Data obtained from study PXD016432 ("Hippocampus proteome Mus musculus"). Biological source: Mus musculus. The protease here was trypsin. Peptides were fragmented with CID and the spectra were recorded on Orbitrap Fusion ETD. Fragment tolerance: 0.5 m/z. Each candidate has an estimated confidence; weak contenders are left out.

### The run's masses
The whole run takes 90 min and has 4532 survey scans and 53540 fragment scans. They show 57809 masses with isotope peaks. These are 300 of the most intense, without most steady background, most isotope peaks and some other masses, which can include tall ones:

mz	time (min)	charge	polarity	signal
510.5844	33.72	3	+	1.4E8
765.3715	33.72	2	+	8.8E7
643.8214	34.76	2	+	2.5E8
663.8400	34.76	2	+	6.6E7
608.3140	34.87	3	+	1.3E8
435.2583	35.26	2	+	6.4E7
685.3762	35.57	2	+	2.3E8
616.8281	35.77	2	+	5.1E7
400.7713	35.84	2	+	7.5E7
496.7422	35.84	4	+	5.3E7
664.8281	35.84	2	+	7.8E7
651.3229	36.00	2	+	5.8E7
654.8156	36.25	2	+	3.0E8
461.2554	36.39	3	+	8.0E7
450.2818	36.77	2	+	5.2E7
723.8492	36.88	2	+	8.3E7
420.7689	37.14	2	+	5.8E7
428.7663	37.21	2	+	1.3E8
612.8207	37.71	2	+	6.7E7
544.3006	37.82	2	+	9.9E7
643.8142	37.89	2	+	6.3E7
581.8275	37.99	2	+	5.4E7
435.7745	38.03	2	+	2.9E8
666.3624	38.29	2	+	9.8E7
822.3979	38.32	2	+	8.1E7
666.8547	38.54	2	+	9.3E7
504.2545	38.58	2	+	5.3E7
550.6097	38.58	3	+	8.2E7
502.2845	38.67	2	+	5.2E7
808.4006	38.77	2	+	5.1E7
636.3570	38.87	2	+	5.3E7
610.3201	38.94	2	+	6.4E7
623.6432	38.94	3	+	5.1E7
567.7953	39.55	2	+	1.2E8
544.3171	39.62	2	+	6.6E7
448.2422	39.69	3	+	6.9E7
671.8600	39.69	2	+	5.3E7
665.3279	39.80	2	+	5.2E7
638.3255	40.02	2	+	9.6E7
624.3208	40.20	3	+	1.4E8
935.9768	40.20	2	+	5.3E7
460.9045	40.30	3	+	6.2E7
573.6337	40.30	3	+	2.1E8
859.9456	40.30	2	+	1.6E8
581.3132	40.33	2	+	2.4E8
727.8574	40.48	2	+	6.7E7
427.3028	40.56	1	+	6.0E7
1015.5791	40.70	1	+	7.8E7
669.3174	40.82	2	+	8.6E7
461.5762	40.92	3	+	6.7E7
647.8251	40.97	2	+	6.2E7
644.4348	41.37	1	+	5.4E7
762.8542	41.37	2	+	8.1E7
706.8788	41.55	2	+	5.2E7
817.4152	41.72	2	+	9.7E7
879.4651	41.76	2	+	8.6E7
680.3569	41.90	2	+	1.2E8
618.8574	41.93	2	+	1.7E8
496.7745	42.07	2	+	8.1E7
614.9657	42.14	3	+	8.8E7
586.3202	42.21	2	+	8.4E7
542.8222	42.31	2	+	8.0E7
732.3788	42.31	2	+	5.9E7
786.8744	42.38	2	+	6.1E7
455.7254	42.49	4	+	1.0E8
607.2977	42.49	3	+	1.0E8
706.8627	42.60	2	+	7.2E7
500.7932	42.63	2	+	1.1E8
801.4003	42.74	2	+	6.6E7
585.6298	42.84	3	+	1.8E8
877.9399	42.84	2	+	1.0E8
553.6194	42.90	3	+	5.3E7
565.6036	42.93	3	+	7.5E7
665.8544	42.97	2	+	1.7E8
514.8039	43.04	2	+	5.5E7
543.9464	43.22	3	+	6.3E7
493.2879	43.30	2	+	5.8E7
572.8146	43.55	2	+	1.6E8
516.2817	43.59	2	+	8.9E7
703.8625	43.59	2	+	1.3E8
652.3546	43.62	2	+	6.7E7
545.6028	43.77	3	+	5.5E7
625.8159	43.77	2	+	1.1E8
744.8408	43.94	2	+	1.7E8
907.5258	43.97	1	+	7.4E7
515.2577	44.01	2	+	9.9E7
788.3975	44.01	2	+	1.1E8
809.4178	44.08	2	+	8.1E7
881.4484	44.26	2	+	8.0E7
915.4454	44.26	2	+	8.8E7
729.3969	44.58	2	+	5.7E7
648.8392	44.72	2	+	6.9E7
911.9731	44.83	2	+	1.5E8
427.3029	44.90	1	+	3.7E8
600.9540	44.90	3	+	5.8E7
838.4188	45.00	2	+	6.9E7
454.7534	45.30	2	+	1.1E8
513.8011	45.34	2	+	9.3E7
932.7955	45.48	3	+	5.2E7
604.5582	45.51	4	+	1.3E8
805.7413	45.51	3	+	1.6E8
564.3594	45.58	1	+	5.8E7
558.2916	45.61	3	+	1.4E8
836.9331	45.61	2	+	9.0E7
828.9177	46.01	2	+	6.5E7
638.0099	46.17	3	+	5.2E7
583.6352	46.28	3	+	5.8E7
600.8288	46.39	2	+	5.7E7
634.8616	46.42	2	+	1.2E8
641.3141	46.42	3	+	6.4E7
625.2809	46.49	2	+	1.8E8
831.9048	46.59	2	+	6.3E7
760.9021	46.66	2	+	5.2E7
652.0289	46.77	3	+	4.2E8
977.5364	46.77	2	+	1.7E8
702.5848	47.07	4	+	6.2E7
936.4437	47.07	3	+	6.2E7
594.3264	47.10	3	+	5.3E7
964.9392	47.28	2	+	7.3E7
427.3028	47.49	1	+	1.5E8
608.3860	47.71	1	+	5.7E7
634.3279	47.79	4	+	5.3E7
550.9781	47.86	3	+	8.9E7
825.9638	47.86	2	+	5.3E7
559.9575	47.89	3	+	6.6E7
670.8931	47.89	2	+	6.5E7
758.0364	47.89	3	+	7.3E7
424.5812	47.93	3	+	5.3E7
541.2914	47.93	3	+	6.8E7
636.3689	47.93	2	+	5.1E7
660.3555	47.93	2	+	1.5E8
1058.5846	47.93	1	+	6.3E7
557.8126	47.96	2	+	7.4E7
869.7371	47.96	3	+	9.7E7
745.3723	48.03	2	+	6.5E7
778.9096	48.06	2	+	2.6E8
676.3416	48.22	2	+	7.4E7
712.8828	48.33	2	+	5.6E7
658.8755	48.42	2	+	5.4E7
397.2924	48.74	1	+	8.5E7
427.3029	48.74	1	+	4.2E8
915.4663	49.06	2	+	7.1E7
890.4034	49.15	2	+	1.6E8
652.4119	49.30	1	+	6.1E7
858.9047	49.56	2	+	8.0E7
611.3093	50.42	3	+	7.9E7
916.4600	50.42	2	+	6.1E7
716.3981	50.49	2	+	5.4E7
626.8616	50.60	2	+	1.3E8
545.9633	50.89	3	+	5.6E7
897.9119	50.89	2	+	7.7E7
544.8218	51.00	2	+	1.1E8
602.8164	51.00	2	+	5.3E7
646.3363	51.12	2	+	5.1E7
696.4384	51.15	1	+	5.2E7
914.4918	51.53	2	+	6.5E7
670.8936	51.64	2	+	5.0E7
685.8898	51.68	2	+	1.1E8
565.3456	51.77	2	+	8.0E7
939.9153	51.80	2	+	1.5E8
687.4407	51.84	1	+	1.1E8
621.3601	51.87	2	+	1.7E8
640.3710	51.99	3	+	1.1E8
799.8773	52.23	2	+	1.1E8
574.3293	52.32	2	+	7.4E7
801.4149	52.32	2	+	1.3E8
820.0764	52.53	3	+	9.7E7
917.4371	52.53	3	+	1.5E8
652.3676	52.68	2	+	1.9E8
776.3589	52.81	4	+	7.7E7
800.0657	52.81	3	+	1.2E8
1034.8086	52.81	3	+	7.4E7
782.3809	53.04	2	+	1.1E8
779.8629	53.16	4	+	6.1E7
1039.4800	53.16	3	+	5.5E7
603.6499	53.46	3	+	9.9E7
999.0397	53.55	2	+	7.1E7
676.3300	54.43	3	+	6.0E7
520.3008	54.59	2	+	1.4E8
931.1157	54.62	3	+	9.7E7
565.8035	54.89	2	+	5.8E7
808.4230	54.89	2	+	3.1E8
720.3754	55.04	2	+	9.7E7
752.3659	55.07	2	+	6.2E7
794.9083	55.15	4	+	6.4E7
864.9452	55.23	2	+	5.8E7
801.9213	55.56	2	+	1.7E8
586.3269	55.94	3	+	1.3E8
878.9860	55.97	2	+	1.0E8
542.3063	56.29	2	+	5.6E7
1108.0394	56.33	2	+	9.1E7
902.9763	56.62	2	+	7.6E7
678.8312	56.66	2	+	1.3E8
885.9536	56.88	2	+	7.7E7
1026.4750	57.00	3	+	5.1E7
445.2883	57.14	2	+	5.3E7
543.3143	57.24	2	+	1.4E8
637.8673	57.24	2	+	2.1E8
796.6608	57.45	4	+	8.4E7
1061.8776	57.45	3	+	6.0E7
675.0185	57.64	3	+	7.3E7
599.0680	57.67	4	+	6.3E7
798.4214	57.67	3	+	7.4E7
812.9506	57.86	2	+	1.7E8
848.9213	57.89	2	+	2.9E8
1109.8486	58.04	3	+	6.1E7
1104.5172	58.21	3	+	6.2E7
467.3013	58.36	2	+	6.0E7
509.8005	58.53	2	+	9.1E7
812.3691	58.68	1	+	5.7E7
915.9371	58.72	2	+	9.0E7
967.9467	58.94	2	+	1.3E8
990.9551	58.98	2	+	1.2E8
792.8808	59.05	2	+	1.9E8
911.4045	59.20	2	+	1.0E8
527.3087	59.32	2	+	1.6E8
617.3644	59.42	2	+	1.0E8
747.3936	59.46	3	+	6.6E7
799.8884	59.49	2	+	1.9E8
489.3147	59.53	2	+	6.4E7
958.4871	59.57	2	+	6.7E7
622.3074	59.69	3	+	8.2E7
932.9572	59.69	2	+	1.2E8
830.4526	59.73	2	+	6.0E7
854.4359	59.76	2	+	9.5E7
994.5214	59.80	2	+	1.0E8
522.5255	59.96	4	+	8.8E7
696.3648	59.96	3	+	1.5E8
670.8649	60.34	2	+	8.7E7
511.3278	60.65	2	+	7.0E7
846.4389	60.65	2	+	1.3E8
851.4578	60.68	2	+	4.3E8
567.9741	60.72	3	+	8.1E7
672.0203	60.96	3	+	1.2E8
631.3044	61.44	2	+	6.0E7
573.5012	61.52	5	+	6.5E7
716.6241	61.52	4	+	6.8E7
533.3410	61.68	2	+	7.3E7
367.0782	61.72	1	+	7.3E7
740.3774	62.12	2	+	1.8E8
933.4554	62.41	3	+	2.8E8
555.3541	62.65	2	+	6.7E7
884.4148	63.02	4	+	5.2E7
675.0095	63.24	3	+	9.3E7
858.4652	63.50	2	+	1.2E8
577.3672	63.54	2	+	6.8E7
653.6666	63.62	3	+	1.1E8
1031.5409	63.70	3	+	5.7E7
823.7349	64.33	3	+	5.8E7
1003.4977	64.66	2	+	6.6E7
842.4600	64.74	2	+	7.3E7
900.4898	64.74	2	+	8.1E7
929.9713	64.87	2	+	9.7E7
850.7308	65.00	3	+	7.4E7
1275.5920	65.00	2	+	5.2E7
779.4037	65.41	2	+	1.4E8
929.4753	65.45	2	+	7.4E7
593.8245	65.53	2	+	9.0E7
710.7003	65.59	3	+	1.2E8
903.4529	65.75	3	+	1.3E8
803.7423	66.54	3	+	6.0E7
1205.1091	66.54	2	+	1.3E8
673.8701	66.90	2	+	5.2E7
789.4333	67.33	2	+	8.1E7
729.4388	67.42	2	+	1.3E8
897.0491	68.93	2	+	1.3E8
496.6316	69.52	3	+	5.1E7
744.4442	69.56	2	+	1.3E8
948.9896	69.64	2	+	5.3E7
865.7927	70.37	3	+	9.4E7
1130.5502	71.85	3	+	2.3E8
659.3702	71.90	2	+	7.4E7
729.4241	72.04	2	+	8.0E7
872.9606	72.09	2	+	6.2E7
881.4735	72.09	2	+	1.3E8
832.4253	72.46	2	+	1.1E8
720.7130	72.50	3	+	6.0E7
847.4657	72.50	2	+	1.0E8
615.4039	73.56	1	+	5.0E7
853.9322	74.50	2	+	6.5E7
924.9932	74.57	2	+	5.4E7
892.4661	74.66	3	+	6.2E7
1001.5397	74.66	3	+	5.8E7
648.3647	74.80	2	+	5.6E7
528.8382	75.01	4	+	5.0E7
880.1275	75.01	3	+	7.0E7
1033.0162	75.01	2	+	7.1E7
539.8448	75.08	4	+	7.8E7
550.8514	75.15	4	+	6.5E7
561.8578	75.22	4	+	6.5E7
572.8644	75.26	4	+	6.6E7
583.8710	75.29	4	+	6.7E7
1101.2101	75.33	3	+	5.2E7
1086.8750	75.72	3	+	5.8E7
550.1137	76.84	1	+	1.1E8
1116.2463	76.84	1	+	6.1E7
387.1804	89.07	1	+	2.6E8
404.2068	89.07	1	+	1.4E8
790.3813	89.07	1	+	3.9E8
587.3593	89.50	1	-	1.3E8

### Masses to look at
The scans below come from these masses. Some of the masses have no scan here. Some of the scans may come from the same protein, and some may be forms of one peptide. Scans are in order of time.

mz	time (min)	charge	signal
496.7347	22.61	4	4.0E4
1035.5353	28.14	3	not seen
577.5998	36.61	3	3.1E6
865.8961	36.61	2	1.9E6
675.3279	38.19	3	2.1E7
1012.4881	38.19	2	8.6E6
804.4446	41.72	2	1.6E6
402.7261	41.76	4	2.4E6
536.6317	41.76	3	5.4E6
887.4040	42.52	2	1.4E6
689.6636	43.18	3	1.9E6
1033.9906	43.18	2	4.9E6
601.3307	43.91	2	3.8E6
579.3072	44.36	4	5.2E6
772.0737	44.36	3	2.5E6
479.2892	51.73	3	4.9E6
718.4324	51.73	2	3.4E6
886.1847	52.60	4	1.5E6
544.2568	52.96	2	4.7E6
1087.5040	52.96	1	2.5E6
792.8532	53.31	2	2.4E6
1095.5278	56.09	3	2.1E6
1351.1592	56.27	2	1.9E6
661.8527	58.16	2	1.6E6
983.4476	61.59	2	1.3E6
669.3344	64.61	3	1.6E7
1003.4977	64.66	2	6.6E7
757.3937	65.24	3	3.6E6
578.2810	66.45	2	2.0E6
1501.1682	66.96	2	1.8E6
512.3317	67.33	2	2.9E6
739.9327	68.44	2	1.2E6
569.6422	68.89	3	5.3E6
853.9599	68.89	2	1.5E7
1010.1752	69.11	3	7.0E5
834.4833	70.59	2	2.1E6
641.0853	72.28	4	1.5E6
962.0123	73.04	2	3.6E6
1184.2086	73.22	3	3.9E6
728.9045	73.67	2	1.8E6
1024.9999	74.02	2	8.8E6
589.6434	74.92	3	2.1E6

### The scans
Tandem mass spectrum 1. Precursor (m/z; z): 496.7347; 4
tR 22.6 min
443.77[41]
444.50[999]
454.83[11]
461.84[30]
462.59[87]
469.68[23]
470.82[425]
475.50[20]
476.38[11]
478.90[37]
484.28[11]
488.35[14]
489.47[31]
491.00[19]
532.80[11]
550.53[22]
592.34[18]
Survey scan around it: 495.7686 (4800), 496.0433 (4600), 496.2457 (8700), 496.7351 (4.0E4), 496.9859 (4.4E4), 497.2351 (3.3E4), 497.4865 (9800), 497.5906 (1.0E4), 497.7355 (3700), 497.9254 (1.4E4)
Match: unassigned

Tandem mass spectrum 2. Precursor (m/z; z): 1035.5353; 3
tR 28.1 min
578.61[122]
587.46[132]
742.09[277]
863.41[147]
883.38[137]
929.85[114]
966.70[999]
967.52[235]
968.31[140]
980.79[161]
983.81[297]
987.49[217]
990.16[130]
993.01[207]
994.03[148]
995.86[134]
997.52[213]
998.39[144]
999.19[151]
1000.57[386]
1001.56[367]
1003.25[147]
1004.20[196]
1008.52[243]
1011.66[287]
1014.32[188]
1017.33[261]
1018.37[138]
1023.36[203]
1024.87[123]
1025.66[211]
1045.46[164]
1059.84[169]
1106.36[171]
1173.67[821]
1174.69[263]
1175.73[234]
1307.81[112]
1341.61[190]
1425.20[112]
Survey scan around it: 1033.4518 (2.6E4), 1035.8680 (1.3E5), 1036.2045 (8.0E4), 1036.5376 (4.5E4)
Match: KQELDSSQAPQQPGKPPDPGRPPQHGLSK (prob. 0.60)
Ion assignments: 587.46: y11^2, 742.09: y14^2, 863.41: y8, 883.38: y17^2, 966.70: b18^2, 987.49: b9, 993.01: y28^3, 1059.84: y20^2, 1173.67: y11, 1174.69: y11 13C, 1425.20: y27^2

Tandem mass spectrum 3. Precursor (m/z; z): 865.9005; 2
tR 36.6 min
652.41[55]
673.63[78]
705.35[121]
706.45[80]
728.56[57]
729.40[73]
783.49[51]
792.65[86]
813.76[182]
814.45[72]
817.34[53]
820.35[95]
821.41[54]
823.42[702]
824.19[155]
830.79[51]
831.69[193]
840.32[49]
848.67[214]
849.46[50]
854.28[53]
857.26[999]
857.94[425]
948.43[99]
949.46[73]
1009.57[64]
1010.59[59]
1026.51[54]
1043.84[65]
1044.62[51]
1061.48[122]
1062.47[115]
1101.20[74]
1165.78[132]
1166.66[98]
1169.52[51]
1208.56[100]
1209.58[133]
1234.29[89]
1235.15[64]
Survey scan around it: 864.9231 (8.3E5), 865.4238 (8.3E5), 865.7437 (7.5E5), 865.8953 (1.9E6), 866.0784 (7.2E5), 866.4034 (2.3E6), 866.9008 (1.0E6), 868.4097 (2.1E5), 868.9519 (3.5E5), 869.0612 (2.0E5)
Match: EQQHFLQDC(cam)QELR (prob. 0.99)
Ion assignments: 652.41: b5-H2O, 705.35: y5, 783.49: b6, 820.35: y6, 821.41: y6 13C, 857.26: prec-H2O^2, 948.43: y7, 949.46: y7 13C, 1009.57: b8-NH3, 1026.51: b8, 1061.48: y8, 1169.52: b9-NH3, 1208.56: y9

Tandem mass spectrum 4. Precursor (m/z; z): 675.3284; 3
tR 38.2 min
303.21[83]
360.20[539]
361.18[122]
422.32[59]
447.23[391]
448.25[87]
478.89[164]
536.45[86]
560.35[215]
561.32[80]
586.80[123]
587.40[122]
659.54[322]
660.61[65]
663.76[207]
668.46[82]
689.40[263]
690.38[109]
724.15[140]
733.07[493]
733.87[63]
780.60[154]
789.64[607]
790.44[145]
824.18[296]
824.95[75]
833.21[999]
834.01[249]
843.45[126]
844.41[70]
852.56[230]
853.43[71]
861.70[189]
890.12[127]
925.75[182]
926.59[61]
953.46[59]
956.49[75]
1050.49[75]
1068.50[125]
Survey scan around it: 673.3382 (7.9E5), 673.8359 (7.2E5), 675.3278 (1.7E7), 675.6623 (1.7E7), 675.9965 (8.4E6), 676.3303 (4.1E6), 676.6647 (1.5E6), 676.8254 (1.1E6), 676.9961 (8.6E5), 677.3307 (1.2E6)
Match: RIEGSGDQIDTYELSGGAR (prob. 0.99)
Ion assignments: 303.21: y3, 360.20: y4, 361.18: y4 13C, 422.32: b8^2, 447.23: y5, 448.25: y5 13C, 478.89: b9^2, 536.45: b10^2, 560.35: y6, 561.32: y6 13C, 586.80: b11^2, 659.54: b12-H2O^2, 668.46: b12^2, 689.40: y7, 690.38: y7 13C, 733.07: b13^2, 780.60: b14-H2O^2, 789.64: b14^2, 833.21: b15^2, 843.45: b8, 844.41: b8 13C, 852.56: y8 or b16-H2O^2, 861.70: b16^2, 890.12: b17^2, 925.75: b18^2 or y18-H2O^2, 953.46: y9, 956.49: b9, 1050.49: y10-H2O, 1068.50: y10

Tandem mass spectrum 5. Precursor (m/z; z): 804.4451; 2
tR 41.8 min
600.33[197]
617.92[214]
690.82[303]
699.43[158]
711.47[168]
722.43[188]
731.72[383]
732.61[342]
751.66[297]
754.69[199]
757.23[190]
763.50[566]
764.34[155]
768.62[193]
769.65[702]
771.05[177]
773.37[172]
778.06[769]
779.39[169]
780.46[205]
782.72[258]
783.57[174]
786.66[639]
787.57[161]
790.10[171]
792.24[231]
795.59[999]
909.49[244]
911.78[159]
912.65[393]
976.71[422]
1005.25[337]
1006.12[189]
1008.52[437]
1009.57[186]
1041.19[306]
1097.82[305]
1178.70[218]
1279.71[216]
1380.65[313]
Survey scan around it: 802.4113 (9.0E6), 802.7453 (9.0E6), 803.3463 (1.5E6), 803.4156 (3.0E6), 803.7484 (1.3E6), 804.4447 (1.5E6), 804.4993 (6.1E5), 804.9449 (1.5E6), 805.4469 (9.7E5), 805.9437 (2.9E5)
Match: VKTTGIVETHFTFK (prob. 0.99)
Ion assignments: 600.33: b6, 690.82: y12^2, 699.43: b7, 731.72: b13^2, 780.46: y6, 795.59: prec-H2O^2, 909.49: y7, 1008.52: y8, 1009.57: y8 13C, 1178.70: y10, 1279.71: y11, 1380.65: y12

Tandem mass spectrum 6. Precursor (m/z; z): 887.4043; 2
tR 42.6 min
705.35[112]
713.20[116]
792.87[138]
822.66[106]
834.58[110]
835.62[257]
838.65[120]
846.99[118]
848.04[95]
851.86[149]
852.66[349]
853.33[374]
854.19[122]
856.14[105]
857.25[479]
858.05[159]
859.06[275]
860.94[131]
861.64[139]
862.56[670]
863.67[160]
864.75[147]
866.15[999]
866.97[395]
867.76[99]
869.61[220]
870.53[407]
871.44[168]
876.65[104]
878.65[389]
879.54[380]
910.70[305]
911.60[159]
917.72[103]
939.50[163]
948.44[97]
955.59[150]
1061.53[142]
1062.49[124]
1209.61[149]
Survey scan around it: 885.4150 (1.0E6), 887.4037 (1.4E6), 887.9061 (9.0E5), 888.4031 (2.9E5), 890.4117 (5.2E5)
Match: no peptide assigned

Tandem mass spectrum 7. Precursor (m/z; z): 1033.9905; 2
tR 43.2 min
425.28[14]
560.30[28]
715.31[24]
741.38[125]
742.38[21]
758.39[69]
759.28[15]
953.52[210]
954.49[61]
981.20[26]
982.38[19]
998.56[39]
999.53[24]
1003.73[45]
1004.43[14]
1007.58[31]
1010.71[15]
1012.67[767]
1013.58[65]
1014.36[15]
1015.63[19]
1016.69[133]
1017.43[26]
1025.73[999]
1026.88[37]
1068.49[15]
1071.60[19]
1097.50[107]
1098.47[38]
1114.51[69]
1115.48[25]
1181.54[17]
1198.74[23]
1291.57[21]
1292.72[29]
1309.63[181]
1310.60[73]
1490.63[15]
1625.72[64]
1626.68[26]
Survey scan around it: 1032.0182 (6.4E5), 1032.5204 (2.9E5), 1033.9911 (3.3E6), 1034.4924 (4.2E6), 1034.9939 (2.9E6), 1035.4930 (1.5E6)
Match: (carb)-RIEGSGDQIDTYELSGGAR (prob. 0.40)
Ion assignments: 425.28: b3-NH3, 560.30: y6, 741.38: b7-NH3 or y14^2, 758.39: b7, 759.28: b7 13C, 953.52: y9, 954.49: y9 13C, 1068.49: y10, 1097.50: b10-NH3, 1098.47: b10-NH3 13C, 1114.51: b10, 1115.48: b10 13C, 1181.54: y11, 1291.57: y12-H2O, 1292.72: y12-NH3, 1309.63: y12, 1310.60: y12 13C, 1490.63: b13-NH3, 1625.72: y16, 1626.68: y16 13C

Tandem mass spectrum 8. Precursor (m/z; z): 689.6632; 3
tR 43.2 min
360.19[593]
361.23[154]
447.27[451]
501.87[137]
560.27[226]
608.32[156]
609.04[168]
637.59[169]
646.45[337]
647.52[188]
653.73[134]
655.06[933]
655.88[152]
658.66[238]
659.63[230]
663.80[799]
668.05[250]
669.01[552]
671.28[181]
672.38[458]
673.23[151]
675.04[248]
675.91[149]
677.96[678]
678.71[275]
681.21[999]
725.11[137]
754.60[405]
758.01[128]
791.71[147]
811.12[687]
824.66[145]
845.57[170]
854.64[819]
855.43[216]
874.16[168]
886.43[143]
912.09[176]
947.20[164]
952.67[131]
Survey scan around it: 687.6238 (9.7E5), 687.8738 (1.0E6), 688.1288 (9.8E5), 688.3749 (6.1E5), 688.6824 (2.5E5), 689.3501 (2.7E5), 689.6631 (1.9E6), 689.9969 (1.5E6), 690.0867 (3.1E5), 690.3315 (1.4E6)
Match: (carb)-RIEGSGDQIDTYELSGGAR (prob. 0.35)
Ion assignments: 360.19: y4, 361.23: y4 13C, 447.27: y5, 560.27: y6, 608.32: b11^2, 655.06: y12^2, 671.28: y7-H2O, 754.60: b13^2, 811.12: b14^2, 845.57: b15-H2O^2, 854.64: b15^2, 886.43: b8, 947.20: b18^2

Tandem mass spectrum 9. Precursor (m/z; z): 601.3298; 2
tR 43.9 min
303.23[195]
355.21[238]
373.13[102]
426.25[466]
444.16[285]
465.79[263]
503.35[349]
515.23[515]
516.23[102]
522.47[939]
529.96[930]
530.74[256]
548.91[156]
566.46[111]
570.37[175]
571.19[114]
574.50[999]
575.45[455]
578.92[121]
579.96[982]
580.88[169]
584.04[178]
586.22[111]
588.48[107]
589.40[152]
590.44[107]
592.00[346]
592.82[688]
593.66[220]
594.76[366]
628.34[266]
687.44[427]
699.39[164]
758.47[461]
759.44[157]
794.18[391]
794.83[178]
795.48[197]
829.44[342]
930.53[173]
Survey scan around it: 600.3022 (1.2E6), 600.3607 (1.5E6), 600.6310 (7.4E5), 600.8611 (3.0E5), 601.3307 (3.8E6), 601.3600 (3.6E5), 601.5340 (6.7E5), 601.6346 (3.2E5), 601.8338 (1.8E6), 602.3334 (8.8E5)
Match: (carb)-DITAALAAERK (prob. 0.85)
Ion assignments: 303.23: y2, 355.21: b3-H2O, 373.13: b3, 426.25: b4-H2O, 444.16: b4, 465.79: y9^2, 503.35: y4, 515.23: b5, 516.23: b5 13C, 522.47: y10^2, 574.50: y5, 575.45: y5 13C, 592.82: prec-H2O^2, 628.34: b6, 687.44: y6, 699.39: b7, 758.47: y7, 759.44: y7 13C, 829.44: y8, 930.53: y9

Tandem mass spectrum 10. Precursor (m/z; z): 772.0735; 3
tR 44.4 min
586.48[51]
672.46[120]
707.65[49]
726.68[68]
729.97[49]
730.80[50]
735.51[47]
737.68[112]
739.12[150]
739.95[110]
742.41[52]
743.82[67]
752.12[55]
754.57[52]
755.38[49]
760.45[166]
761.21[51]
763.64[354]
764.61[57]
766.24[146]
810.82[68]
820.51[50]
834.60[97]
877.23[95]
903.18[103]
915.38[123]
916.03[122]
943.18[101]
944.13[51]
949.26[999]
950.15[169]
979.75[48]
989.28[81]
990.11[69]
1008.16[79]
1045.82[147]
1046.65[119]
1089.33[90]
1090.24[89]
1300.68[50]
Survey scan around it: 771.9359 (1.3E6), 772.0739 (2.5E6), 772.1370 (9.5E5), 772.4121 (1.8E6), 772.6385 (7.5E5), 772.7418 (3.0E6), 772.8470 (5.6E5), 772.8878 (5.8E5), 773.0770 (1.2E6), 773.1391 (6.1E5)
Match: HSIGDTKVPFC(cam)LQSC(cam)VKPLK (prob. 0.90)
Ion assignments: 729.97: y12-H2O^2, 739.12: y12^2, 742.41: b13^2, 766.24: prec-H2O^3, 820.51: b8-H2O, 903.18: y15^2, 915.38: b16^2, 979.75: b17^2, 989.28: y17^2, 1045.82: y18^2, 1089.33: y19^2

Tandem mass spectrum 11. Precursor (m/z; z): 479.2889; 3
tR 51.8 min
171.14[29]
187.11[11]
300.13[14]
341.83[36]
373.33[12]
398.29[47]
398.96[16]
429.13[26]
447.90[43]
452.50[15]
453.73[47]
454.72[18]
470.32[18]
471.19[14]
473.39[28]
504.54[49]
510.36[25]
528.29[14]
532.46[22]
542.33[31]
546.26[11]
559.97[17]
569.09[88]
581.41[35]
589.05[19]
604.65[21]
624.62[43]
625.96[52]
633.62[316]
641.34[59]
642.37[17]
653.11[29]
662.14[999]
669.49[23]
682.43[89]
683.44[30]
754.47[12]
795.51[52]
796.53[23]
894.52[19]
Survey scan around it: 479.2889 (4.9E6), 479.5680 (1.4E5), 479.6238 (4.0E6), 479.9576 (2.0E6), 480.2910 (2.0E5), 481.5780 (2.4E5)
Match: IGEEIVITAHILK (prob. 0.99)
Ion assignments: 171.14: b2, 300.13: b3, 341.83: y6^2, 398.29: y7^2, 429.13: b4, 447.90: y8^2, 473.39: prec-H2O^3, 504.54: y9^2, 510.36: y4, 532.46: b10^2, 542.33: b5, 569.09: y10^2, 581.41: y5, 633.62: y11^2, 641.34: b6, 642.37: b6 13C, 662.14: y12^2, 682.43: y6, 683.44: y6 13C, 754.47: b7, 795.51: y7, 796.53: y7 13C

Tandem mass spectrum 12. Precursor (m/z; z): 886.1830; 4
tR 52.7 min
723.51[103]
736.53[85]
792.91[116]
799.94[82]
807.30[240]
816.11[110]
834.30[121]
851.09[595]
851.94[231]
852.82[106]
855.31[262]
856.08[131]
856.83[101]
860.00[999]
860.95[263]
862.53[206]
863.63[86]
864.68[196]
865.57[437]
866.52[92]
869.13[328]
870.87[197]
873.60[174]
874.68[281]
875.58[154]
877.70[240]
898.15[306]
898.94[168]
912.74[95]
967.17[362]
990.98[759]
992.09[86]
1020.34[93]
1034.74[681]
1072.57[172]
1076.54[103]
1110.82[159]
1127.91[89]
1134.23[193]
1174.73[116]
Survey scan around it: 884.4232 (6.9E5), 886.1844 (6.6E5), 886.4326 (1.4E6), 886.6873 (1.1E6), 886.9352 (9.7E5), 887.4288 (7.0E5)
Match: AAADLMAYC(cam)EAHAKEDPLLTPVPASENPFREK (prob. 0.90)
Ion assignments: 736.53: y13^2, 807.30: b8, 865.57: b16-H2O^2, 874.68: b16^2, 898.15: y16^2, 967.17: y25^3 or b9, 1020.34: y18^2, 1174.73: y10

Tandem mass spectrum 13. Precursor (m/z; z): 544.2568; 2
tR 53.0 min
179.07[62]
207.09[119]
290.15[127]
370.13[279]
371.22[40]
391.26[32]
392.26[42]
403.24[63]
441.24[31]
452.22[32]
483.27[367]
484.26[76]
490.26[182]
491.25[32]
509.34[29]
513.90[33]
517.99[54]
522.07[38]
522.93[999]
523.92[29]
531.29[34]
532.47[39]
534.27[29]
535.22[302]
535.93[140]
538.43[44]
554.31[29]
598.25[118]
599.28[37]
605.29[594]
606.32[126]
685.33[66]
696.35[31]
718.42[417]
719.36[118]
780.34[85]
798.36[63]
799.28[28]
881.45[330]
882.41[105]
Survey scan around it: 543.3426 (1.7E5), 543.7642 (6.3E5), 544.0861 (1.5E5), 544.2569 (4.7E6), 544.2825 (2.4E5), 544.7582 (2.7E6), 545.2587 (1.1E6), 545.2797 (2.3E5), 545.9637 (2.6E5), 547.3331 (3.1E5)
Match: (carb)-YYLDSLDR (prob. 0.90)
Ion assignments: 179.07: a1, 207.09: b1, 290.15: y2, 370.13: b2, 371.22: b2 13C, 403.24: y3, 441.24: y7^2, 483.27: b3, 484.26: b3 13C, 490.26: y4, 491.25: y4 13C, 535.22: prec-H2O^2, 598.25: b4, 599.28: b4 13C, 605.29: y5, 606.32: y5 13C, 685.33: b5, 718.42: y6, 719.36: y6 13C, 780.34: b6-H2O, 798.36: b6, 799.28: b6 13C, 881.45: y7, 882.41: y7 13C

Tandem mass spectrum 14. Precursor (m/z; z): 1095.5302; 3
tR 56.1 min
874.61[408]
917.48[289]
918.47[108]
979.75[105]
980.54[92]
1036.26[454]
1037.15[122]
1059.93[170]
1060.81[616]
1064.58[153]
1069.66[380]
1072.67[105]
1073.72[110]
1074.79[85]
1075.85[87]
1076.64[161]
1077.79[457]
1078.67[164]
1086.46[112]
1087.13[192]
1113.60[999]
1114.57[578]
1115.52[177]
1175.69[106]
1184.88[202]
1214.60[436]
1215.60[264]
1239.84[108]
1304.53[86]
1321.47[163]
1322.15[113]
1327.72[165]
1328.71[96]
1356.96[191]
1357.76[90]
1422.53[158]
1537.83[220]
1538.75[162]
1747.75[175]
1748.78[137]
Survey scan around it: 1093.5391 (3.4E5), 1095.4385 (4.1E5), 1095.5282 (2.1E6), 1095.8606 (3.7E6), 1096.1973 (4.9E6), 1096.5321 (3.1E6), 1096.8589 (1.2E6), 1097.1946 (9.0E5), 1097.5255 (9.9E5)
Match: AAADLMAYC(cam)EAHAKEDPLLTPVPASENPFR (prob. 0.90)
Ion assignments: 874.61: b16^2, 917.48: y8, 918.47: y8 13C, 979.75: b18^2, 1036.26: b19^2, 1059.93: y19^2, 1077.79: b20-H2O^2, 1113.60: y10, 1114.57: y10 13C, 1175.69: b22-H2O^2, 1184.88: b22^2, 1214.60: y11, 1215.60: y11 13C, 1239.84: y22^2, 1304.53: b12, 1321.47: y23^2, 1327.72: y12, 1328.71: y12 13C, 1356.96: y24^2, 1422.53: y25^2, 1537.83: y14, 1538.75: y14 13C, 1747.75: b16, 1748.78: b16 13C

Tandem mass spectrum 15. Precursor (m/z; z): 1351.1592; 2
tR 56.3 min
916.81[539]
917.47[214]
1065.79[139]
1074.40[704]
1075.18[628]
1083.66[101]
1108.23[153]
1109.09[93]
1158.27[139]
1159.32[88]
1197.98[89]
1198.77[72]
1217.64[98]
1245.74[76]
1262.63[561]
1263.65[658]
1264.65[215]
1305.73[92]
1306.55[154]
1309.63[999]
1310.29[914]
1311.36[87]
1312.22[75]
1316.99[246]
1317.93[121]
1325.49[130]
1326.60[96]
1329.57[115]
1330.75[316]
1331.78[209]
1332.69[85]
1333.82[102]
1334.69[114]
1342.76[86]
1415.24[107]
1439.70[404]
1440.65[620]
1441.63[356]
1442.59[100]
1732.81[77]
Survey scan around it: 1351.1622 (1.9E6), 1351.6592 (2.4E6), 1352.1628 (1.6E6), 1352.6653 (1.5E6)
Match: YYLDSLDRIGAGDYQPTEQDILR (prob. 0.60)
Ion assignments: 916.81: y16^2, 1074.40: y19^2, 1245.74: y10-NH3, 1262.63: y10, 1306.55: b12-H2O, 1439.70: b13

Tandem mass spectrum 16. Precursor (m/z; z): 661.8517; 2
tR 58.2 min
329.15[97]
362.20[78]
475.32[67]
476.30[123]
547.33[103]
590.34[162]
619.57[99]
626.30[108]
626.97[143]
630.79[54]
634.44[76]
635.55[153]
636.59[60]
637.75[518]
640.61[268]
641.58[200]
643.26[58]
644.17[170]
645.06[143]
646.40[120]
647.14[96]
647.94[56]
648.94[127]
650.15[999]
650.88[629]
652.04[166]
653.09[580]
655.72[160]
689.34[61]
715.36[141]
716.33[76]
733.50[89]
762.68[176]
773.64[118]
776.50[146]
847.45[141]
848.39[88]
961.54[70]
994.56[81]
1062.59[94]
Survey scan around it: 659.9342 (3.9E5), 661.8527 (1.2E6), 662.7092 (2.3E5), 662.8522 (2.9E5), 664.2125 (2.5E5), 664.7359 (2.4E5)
Match: (carb)-TLAFASVDLTNK (prob. 0.90)
Ion assignments: 329.15: b3, 362.20: y3, 475.32: y4, 476.30: b4, 547.33: b5, 590.34: y5, 634.44: b6, 653.09: prec-H2O^2, 689.34: y6, 715.36: b7-H2O, 716.33: b7-H2O 13C, 733.50: b7, 776.50: y7, 847.45: y8, 961.54: b9, 994.56: y9, 1062.59: b10

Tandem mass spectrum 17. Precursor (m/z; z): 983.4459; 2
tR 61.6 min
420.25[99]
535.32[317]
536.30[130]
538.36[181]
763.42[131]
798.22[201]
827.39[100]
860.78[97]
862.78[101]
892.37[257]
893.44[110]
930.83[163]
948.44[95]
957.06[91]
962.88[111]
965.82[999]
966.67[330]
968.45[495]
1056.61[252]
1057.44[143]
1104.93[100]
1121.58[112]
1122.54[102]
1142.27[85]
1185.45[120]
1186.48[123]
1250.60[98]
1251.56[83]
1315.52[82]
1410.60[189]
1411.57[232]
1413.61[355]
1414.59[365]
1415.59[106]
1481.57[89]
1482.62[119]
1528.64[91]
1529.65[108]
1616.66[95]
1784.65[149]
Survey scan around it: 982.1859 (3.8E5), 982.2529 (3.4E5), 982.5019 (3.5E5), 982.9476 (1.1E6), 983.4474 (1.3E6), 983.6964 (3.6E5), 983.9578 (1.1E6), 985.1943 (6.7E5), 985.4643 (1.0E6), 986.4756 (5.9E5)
Match: QLELAC(cam)ETQ(deam)EEVDSWK (prob. 0.90)
Ion assignments: 420.25: y3, 535.32: y4, 536.30: y4 13C, 538.36: b5-NH3, 763.42: y6, 798.22: y13^2, 827.39: b7-NH3, 862.78: y14^2, 892.37: y7, 893.44: y7 13C, 1122.54: y9, 1185.45: b10-H2O, 1186.48: b10-NH3, 1251.56: y10, 1315.52: b11-NH3, 1411.57: y11, 1413.61: b12-H2O, 1414.59: b12-NH3, 1415.59: b12-NH3 13C, 1482.62: y12, 1528.64: b13-H2O, 1529.65: b13-NH3, 1616.66: b14-NH3

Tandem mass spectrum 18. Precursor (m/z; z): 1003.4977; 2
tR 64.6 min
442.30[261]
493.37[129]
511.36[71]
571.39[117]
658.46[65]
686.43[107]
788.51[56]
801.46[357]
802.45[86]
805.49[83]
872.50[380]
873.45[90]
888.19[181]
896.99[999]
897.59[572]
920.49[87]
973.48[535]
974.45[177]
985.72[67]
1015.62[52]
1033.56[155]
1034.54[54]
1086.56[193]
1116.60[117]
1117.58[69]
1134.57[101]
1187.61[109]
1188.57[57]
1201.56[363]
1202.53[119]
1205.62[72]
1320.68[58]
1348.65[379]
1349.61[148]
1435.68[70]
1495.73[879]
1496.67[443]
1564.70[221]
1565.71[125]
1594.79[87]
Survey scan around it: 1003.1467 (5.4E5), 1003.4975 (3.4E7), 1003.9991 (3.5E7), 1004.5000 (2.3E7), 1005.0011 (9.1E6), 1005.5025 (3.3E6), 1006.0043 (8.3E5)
Match: VNPTVFFDITADDEPLGR (prob. 0.99)
Ion assignments: 442.30: y4, 493.37: b5-H2O, 511.36: b5, 571.39: y5, 658.46: b6, 686.43: y6, 788.51: b7-NH3, 801.46: y7, 802.45: y7 13C, 805.49: b7, 872.50: y8, 873.45: y8 13C, 888.19: y16-H2O^2, 896.99: y16^2, 920.49: b8, 973.48: y9, 974.45: y9 13C, 1015.62: b9-H2O, 1033.56: b9, 1034.54: b9 13C, 1086.56: y10, 1116.60: b10-H2O, 1134.57: b10, 1187.61: b11-H2O, 1201.56: y11, 1202.53: y11 13C, 1205.62: b11, 1320.68: b12, 1348.65: y12, 1349.61: y12 13C, 1435.68: b13, 1495.73: y13, 1496.67: y13 13C, 1564.70: b14, 1565.71: b14 13C, 1594.79: y14

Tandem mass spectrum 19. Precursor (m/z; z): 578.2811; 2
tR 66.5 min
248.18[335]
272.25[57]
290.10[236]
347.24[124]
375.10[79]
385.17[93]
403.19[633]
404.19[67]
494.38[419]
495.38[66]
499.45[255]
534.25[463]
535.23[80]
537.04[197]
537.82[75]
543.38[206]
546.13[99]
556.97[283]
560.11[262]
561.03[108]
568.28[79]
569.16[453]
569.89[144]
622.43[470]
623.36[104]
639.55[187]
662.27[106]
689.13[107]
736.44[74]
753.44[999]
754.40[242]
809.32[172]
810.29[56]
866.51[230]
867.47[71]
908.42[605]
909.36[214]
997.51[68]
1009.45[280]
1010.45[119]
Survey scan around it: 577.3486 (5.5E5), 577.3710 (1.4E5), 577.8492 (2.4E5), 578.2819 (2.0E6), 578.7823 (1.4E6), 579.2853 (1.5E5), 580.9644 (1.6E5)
Match: (carb)-DMLMQFVTK (prob. 0.90)
Ion assignments: 248.18: y2, 272.25: b2-H2O, 290.10: b2, 347.24: y3, 375.10: a3, 385.17: b3-H2O, 403.19: b3, 404.19: b3 13C, 494.38: y4, 495.38: y4 13C, 499.45: y8^2, 534.25: b4, 535.23: b4 13C, 569.16: prec-H2O^2, 622.43: y5, 623.36: y5 13C, 662.27: b5, 736.44: y6-NH3, 753.44: y6, 754.40: y6 13C, 809.32: b6, 810.29: b6 13C, 866.51: y7, 867.47: y7 13C, 908.42: b7, 909.36: b7 13C, 997.51: y8, 1009.45: b8, 1010.45: b8 13C

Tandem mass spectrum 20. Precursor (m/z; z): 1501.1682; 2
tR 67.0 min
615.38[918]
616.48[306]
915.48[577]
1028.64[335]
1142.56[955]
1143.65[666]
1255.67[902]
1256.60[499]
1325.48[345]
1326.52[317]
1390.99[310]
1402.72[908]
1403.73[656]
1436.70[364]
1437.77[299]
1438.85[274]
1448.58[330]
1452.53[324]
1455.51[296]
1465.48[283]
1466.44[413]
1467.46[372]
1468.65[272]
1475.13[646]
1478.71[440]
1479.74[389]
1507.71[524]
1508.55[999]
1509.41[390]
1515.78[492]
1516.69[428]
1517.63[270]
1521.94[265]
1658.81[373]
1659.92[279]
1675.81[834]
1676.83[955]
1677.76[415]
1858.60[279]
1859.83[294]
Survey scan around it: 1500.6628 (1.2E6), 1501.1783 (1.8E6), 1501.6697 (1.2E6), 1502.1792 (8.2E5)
Match: SDFEEN(deam)GSMDNVC(cam)LFLNLANDPTIER (prob. 0.45) / SDFEENGSMDNVC(cam)LFLN(deam)LANDPTIER (prob. 0.25) / SDFEENGSMDN(deam)VC(cam)LFLNLANDPTIER (prob. 0.05) / SDFEENGSMDNVC(cam)LFLNLANDPTIER picked at isotope +1 (prob. 0.05)
Ion assignments for the leading candidate: 615.38: y5, 616.48: y5 13C, 915.48: y8, 1028.64: y9, 1142.56: y10, 1143.65: y10 13C, 1255.67: y11, 1256.60: y11 13C, 1402.72: y12, 1403.73: y12 13C, 1515.78: y13, 1516.69: y13 13C, 1675.81: y14, 1676.83: y14 13C

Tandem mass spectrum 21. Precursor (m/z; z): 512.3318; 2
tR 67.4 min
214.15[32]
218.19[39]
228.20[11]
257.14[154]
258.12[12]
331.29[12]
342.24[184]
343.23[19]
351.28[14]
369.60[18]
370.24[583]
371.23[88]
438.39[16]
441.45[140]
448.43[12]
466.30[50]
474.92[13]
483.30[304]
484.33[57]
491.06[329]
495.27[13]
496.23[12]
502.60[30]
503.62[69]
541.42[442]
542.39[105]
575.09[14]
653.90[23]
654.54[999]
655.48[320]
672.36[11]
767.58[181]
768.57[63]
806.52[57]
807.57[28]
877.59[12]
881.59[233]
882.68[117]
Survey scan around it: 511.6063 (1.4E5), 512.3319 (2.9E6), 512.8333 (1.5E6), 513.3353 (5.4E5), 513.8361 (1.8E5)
Match: LQQLPALIK (prob. 0.90)
Ion assignments: 214.15: a2, 342.24: a3, 370.24: b3, 371.23: b3 13C, 466.30: b4-NH3, 483.30: b4, 484.33: b4 13C, 503.62: prec-H2O^2, 541.42: y5, 542.39: y5 13C, 654.54: y6, 655.48: y6 13C, 877.59: b8

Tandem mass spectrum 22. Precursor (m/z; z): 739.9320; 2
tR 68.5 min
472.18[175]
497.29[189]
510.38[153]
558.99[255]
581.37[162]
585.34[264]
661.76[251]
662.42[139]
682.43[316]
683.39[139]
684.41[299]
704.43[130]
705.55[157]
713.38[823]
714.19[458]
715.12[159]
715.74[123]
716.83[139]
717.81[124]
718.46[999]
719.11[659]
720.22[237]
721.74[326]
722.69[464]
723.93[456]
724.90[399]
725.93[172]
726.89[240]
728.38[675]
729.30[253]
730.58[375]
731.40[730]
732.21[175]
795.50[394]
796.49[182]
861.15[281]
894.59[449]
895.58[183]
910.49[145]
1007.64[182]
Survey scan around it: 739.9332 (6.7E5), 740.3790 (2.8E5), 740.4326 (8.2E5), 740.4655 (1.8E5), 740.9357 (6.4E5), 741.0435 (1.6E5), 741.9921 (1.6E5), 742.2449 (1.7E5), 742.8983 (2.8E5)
Match: (carb)-IGEEIVITAHILK (prob. 0.35)
Ion assignments: 472.18: b4, 510.38: y4, 581.37: y5, 585.34: b5, 682.43: y6, 683.39: y6 13C, 684.41: b6, 795.50: y7, 796.49: y7 13C, 894.59: y8, 895.58: y8 13C, 1007.64: y9

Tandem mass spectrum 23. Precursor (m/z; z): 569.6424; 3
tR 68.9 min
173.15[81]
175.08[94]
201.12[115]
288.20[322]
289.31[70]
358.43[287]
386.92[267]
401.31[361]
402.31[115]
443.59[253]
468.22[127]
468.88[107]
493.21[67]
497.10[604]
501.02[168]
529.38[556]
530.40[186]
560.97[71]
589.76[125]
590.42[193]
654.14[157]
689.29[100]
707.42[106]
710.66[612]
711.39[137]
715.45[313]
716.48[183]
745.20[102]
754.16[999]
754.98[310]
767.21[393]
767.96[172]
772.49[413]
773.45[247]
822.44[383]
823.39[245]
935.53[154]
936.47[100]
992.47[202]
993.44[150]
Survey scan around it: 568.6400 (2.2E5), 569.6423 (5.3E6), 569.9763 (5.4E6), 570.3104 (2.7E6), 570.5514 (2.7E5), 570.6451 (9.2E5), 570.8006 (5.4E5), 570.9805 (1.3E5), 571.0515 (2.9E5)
Match: TVYETLDIGWQLLR (prob. 0.99)
Ion assignments: 173.15: a2, 175.08: y1, 201.12: b2, 288.20: y2, 358.43: y5^2, 386.92: y6^2, 401.31: y3, 402.31: y3 13C, 443.59: y7^2, 468.22: b8^2, 493.21: b4, 497.10: b9^2, 501.02: y8^2, 529.38: y4, 530.40: y4 13C, 589.76: b10^2, 654.14: b11^2, 689.29: b6-H2O, 707.42: b6, 710.66: b12^2, 715.45: y5, 716.48: y5 13C, 754.16: y12^2, 767.21: b13^2, 772.49: y6, 773.45: y6 13C, 822.44: b7, 823.39: b7 13C, 935.53: b8, 936.47: b8 13C, 992.47: b9, 993.44: b9 13C

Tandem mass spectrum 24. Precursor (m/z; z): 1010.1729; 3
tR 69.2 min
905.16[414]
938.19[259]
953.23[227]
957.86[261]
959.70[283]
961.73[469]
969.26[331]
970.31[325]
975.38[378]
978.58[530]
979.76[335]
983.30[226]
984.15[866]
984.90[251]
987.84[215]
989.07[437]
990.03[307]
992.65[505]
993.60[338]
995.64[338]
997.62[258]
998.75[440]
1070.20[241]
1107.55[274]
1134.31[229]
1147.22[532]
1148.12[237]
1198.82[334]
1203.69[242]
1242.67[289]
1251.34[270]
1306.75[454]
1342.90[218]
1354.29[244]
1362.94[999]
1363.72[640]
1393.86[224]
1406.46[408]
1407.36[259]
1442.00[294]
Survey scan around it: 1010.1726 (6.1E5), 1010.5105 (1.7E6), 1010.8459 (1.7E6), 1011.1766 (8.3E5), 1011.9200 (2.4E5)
Match: QLEDNIQRLEQEIQALESEESQISAK (prob. 0.90)
Ion assignments: 905.16: b15^2, 961.73: b16^2, 978.58: y9, 979.76: y9 13C, 997.62: b8, 1107.55: y10, 1134.31: b19^2, 1198.82: b20^2, 1362.94: b23^2, 1406.46: b24^2, 1442.00: b25^2 or y25-H2O^2

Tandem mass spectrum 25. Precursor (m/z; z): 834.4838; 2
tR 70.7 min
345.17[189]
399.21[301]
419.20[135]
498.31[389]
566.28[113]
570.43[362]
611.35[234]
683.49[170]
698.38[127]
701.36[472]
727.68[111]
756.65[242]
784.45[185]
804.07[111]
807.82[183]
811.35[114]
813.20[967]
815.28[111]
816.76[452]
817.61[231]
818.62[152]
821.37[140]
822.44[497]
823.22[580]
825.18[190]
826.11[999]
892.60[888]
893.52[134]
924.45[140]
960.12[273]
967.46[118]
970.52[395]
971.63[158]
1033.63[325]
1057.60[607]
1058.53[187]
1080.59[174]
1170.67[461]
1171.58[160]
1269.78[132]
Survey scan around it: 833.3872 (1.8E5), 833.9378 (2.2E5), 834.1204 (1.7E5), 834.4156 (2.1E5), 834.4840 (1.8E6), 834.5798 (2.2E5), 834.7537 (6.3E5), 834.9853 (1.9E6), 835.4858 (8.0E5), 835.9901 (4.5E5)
Match: (carb)-LLEVLSGETLPKPTK (prob. 0.85)
Ion assignments: 345.17: y3, 399.21: b3, 498.31: b4, 570.43: y5, 611.35: b5, 683.49: y6, 698.38: b6, 756.65: y14^2, 784.45: y7, 967.46: b9-H2O, 970.52: y9, 971.63: y9 13C, 1057.60: y10, 1058.53: y10 13C, 1080.59: b10-H2O, 1170.67: y11, 1171.58: y11 13C, 1269.78: y12

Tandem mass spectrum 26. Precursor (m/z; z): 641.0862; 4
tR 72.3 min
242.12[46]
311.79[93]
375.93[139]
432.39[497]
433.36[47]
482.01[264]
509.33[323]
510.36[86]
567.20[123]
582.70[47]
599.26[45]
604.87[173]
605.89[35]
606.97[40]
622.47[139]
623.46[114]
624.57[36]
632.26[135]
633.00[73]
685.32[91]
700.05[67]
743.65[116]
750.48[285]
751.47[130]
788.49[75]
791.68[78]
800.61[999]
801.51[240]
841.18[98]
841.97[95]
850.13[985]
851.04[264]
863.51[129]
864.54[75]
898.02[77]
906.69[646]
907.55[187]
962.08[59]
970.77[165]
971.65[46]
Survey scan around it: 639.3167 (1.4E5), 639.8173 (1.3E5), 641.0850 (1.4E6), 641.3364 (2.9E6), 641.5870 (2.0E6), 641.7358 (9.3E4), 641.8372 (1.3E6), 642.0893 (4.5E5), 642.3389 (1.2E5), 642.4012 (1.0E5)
Match: (carb)-RPLVLQLVNSTTEYAEFLHC(cam)K (prob. 0.60)
Ion assignments: 311.79: b5^2, 375.93: b6^2, 432.39: b7^2, 482.01: b8^2, 509.33: b4, 510.36: b4 13C, 567.20: y14^3, 582.70: b10^2, 604.87: y15^3, 622.47: b5, 633.00: b11^2, 685.32: y17^3, 700.05: y11^2, 743.65: y12^2, 750.48: b6, 751.47: b6 13C, 800.61: y13^2, 850.13: y14^2, 863.51: b7, 864.54: b7 13C, 906.69: y15^2, 970.77: y16^2

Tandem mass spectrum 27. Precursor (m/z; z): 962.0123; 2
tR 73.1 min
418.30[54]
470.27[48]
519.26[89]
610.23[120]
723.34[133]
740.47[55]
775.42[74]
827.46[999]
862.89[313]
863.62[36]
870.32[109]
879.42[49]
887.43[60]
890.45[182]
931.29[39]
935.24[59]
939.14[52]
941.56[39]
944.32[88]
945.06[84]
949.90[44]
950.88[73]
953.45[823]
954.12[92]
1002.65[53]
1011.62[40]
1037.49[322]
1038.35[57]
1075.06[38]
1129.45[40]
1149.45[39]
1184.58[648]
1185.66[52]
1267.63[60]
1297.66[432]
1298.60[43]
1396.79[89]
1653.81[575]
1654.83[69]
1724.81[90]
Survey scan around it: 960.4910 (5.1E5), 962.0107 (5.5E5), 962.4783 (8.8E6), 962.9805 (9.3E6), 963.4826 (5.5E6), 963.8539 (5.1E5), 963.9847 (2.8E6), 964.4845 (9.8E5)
Match: ALLQMVQQFAVDFEKR (prob. 0.60)
Ion assignments: 740.47: y12-H2O^2, 775.42: y6-H2O, 870.32: y14^2, 953.45: prec-H2O^2, 1011.62: y8, 1267.63: y10

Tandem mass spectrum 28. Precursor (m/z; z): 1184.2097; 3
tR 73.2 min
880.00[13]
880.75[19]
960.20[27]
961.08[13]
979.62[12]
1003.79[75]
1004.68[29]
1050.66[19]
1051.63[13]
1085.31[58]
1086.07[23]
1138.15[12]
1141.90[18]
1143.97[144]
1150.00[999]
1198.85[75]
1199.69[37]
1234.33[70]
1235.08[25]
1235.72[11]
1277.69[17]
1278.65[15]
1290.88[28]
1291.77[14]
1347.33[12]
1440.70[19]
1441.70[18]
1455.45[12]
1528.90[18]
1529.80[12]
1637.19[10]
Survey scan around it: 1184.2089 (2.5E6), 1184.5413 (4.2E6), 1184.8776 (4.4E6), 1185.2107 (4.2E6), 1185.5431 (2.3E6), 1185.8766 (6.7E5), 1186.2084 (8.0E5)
Match: EFIFSELLANLYSC(cam)GDQNTLM(cam)EESAEQAQR (prob. 0.15) / EFIFSELLANLYSC(cam)GDQNTLMEE(cam)SAEQAQR (prob. 0.05) / EFIFSELLANLYSC(cam)GDQNTLMEESAE(cam)QAQR (prob. 0.05) / EFIFSELLANLYSC(cam)GDQNTLME(cam)ESAEQAQR (prob. 0.05)
Ion assignments for the leading candidate: 1150.00: b20-H2O^2

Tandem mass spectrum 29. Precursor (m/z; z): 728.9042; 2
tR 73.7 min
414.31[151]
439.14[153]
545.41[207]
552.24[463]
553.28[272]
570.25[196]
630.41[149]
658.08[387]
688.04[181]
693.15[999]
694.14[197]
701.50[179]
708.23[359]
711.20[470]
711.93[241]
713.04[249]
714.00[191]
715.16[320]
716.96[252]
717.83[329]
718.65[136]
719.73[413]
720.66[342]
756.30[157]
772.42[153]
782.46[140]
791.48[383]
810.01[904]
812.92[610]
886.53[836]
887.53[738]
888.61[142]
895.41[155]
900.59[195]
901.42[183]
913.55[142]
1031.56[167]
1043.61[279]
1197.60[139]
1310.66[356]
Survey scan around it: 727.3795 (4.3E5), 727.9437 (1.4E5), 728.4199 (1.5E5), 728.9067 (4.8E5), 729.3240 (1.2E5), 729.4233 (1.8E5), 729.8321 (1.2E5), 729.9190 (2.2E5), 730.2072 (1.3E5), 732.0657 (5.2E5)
Match: (carb)-VTAVNDIAEQLLK (prob. 0.85)
Ion assignments: 414.31: b4, 630.41: y5, 658.08: y12^2, 701.50: y6, 719.73: prec-H2O^2, 756.30: b7, 1043.61: y9, 1197.60: b11, 1310.66: b12

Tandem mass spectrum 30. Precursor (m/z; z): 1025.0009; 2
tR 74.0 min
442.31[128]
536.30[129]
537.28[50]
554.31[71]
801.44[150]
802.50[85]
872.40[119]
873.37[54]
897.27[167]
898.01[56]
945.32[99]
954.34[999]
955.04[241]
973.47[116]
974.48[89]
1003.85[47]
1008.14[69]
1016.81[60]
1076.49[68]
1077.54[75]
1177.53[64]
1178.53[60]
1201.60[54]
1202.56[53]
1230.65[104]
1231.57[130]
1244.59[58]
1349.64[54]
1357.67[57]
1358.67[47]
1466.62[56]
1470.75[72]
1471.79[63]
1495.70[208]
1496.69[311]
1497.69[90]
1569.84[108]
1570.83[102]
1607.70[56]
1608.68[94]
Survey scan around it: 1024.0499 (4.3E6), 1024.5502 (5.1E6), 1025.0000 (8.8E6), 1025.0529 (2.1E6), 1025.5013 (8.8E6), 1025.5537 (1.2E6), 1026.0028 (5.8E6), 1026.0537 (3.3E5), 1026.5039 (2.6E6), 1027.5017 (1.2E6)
Match: (carb)-VNPTVFFDITADDEPLGR (prob. 0.40)
Ion assignments: 442.31: y4, 536.30: b5-H2O, 801.44: y7, 802.50: y7 13C, 872.40: y8, 873.37: y8 13C, 897.27: y16^2, 945.32: b8-H2O or y17-H2O^2, 954.34: y17^2, 973.47: y9, 974.48: y9 13C, 1076.49: b9, 1177.53: b10, 1178.53: b10 13C, 1201.60: y11, 1230.65: b11-H2O, 1231.57: b11-NH3, 1495.70: y13, 1607.70: b14

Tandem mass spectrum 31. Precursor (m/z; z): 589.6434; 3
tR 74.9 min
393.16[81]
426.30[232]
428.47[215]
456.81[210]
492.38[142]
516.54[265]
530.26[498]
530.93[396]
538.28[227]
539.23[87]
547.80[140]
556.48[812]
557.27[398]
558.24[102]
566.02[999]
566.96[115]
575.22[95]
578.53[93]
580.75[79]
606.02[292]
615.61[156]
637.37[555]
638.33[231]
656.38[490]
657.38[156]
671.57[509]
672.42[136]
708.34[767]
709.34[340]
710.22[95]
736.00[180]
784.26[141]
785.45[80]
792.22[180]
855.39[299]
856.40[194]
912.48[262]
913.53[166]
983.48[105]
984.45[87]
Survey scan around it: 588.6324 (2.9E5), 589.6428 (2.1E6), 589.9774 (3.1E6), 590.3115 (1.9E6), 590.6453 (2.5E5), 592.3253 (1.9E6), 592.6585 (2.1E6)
Match: ALLQMVQQFAVDFEK (prob. 0.99)
Ion assignments: 426.30: b4, 428.47: y7^2, 456.81: b8^2, 492.38: y8^2, 530.26: b9^2, 538.28: y4, 539.23: y4 13C, 556.48: y9^2, 566.02: b10^2, 606.02: y10^2, 615.61: b11^2, 637.37: y5, 656.38: b6, 657.38: b6 13C, 671.57: y11^2, 708.34: y6, 709.34: y6 13C, 792.22: y13^2, 855.39: y7, 856.40: y7 13C, 912.48: b8, 913.53: b8 13C, 983.48: y8

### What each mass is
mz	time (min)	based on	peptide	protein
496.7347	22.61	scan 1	unknown	-
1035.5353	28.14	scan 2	KQELDSSQAPQQPGKPPDPGRPPQHGLSK (uncertain)	Pclo, if the peptide is right
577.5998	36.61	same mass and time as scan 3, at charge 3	EQQHFLQDC(cam)QELR	Sptbn2
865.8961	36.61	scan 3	EQQHFLQDC(cam)QELR	Sptbn2
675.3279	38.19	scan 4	RIEGSGDQIDTYELSGGAR	Dnm1
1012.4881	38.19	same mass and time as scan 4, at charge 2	RIEGSGDQIDTYELSGGAR	Dnm1
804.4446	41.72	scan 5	VKTTGIVETHFTFK	Gnao1 (or a close relative)
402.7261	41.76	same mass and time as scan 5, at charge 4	VKTTGIVETHFTFK	Gnao1 (or a close relative)
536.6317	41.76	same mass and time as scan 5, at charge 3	VKTTGIVETHFTFK	Gnao1 (or a close relative)
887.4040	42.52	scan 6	unknown	-
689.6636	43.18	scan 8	(carb)-RIEGSGDQIDTYELSGGAR (only a guess)	Dnm1, if the peptide is right
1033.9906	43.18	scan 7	(carb)-RIEGSGDQIDTYELSGGAR (only a guess)	Dnm1, if the peptide is right
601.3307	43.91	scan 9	(carb)-DITAALAAERK	Dnm1
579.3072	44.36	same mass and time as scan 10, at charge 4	HSIGDTKVPFC(cam)LQSC(cam)VKPLK	Gls
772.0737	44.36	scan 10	HSIGDTKVPFC(cam)LQSC(cam)VKPLK	Gls
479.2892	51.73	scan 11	IGEEIVITAHILK	Acot13
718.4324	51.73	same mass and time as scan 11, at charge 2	IGEEIVITAHILK	Acot13
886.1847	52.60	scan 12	AAADLMAYC(cam)EAHAKEDPLLTPVPASENPFREK	Gng2
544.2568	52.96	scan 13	(carb)-YYLDSLDR	Gnao1
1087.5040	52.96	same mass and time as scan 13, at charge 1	(carb)-YYLDSLDR	Gnao1
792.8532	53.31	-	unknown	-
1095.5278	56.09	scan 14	AAADLMAYC(cam)EAHAKEDPLLTPVPASENPFR	Gng2
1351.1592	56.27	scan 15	YYLDSLDRIGAGDYQPTEQDILR (uncertain)	Gnao1, if the peptide is right
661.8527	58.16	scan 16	(carb)-TLAFASVDLTNK	Acot13
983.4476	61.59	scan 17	QLELAC(cam)ETQ(deam)EEVDSWK	Dnm1
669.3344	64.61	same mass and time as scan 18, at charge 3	VNPTVFFDITADDEPLGR	Ppia
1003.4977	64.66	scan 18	VNPTVFFDITADDEPLGR	Ppia
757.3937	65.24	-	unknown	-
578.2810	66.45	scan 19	(carb)-DMLMQFVTK	Dnm1
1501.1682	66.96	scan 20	SDFEEN(deam)GSMDNVC(cam)LFLNLANDPTIER (modification uncertain)	Atp6v1b2
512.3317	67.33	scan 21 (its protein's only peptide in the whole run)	LQQLPALIK	Ccdc87 (rests on one peptide)
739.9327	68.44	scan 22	(carb)-IGEEIVITAHILK (only a guess)	Acot13, if the peptide is right
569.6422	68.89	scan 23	TVYETLDIGWQLLR	Atp6v1b2
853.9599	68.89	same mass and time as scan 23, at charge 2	TVYETLDIGWQLLR	Atp6v1b2
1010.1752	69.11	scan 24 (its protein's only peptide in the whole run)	QLEDNIQRLEQEIQALESEESQISAK	Pakap (rests on one peptide)
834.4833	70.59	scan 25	(carb)-LLEVLSGETLPKPTK	Sptbn2
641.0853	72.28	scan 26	(carb)-RPLVLQLVNSTTEYAEFLHC(cam)K (uncertain)	Dnm1, if the peptide is right
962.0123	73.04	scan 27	ALLQMVQQFAVDFEKR (uncertain)	Dnm1 (or a close relative), if the peptide is right
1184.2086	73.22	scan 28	EFIFSELLANLYSC(cam)GDQNTLM(cam)EESAEQAQR (only a guess)	Dnm1, if the peptide is right
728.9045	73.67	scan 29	(carb)-VTAVNDIAEQLLK	Sptbn2
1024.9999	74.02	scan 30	(carb)-VNPTVFFDITADDEPLGR (only a guess)	Ppia, if the peptide is right
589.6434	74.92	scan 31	ALLQMVQQFAVDFEK	Dnm1 (or a close relative)

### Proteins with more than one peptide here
- Scans 3, 25 and 29: 3 peptides of Spectrin beta chain (Sptbn2, Q68FG2). These scans cover residues 94-108, 908-920 and 1279-1291 of its 2388 residues.
- Scans 4, 9, 17, 19 and 31: 5 peptides of Dynamin-1 (Dnm1, P39053). These scans cover residues 158-166, 247-257, 328-361 and 602-617 of its 867 residues. 1 of the peptides could also come from a close relative. Scans 7, 8, 26, 27 and 28 may belong here too.
- Scans 5 and 13: 2 peptides of Guanine nucleotide-binding protein G(o) subunit alpha (Gnao1, P18872). These scans cover residues 155-162 and 180-193 of its 354 residues. 1 of the peptides could also come from a close relative. Scan 15 may belong here too.
- Scans 11 and 16: 2 peptides of Acyl-coenzyme A thioesterase 13 (Acot13, Q9CQR4). These scans cover residues 96-108 and 112-123 of its 140 residues. Scan 22 may belong here too.
- Scans 12 and 14: 2 peptides of Guanine nucleotide-binding protein G(I)/G(S)/G(O) subunit gamma-2 (Gng2, P63213). These scans cover residues 33-64 of its 71 residues.
- Scans 20 and 23: 2 peptides of V-type proton ATPase subunit B, brain isoform (Atp6v1b2, P62814). These scans cover residues 246-271 and 472-485 of its 511 residues.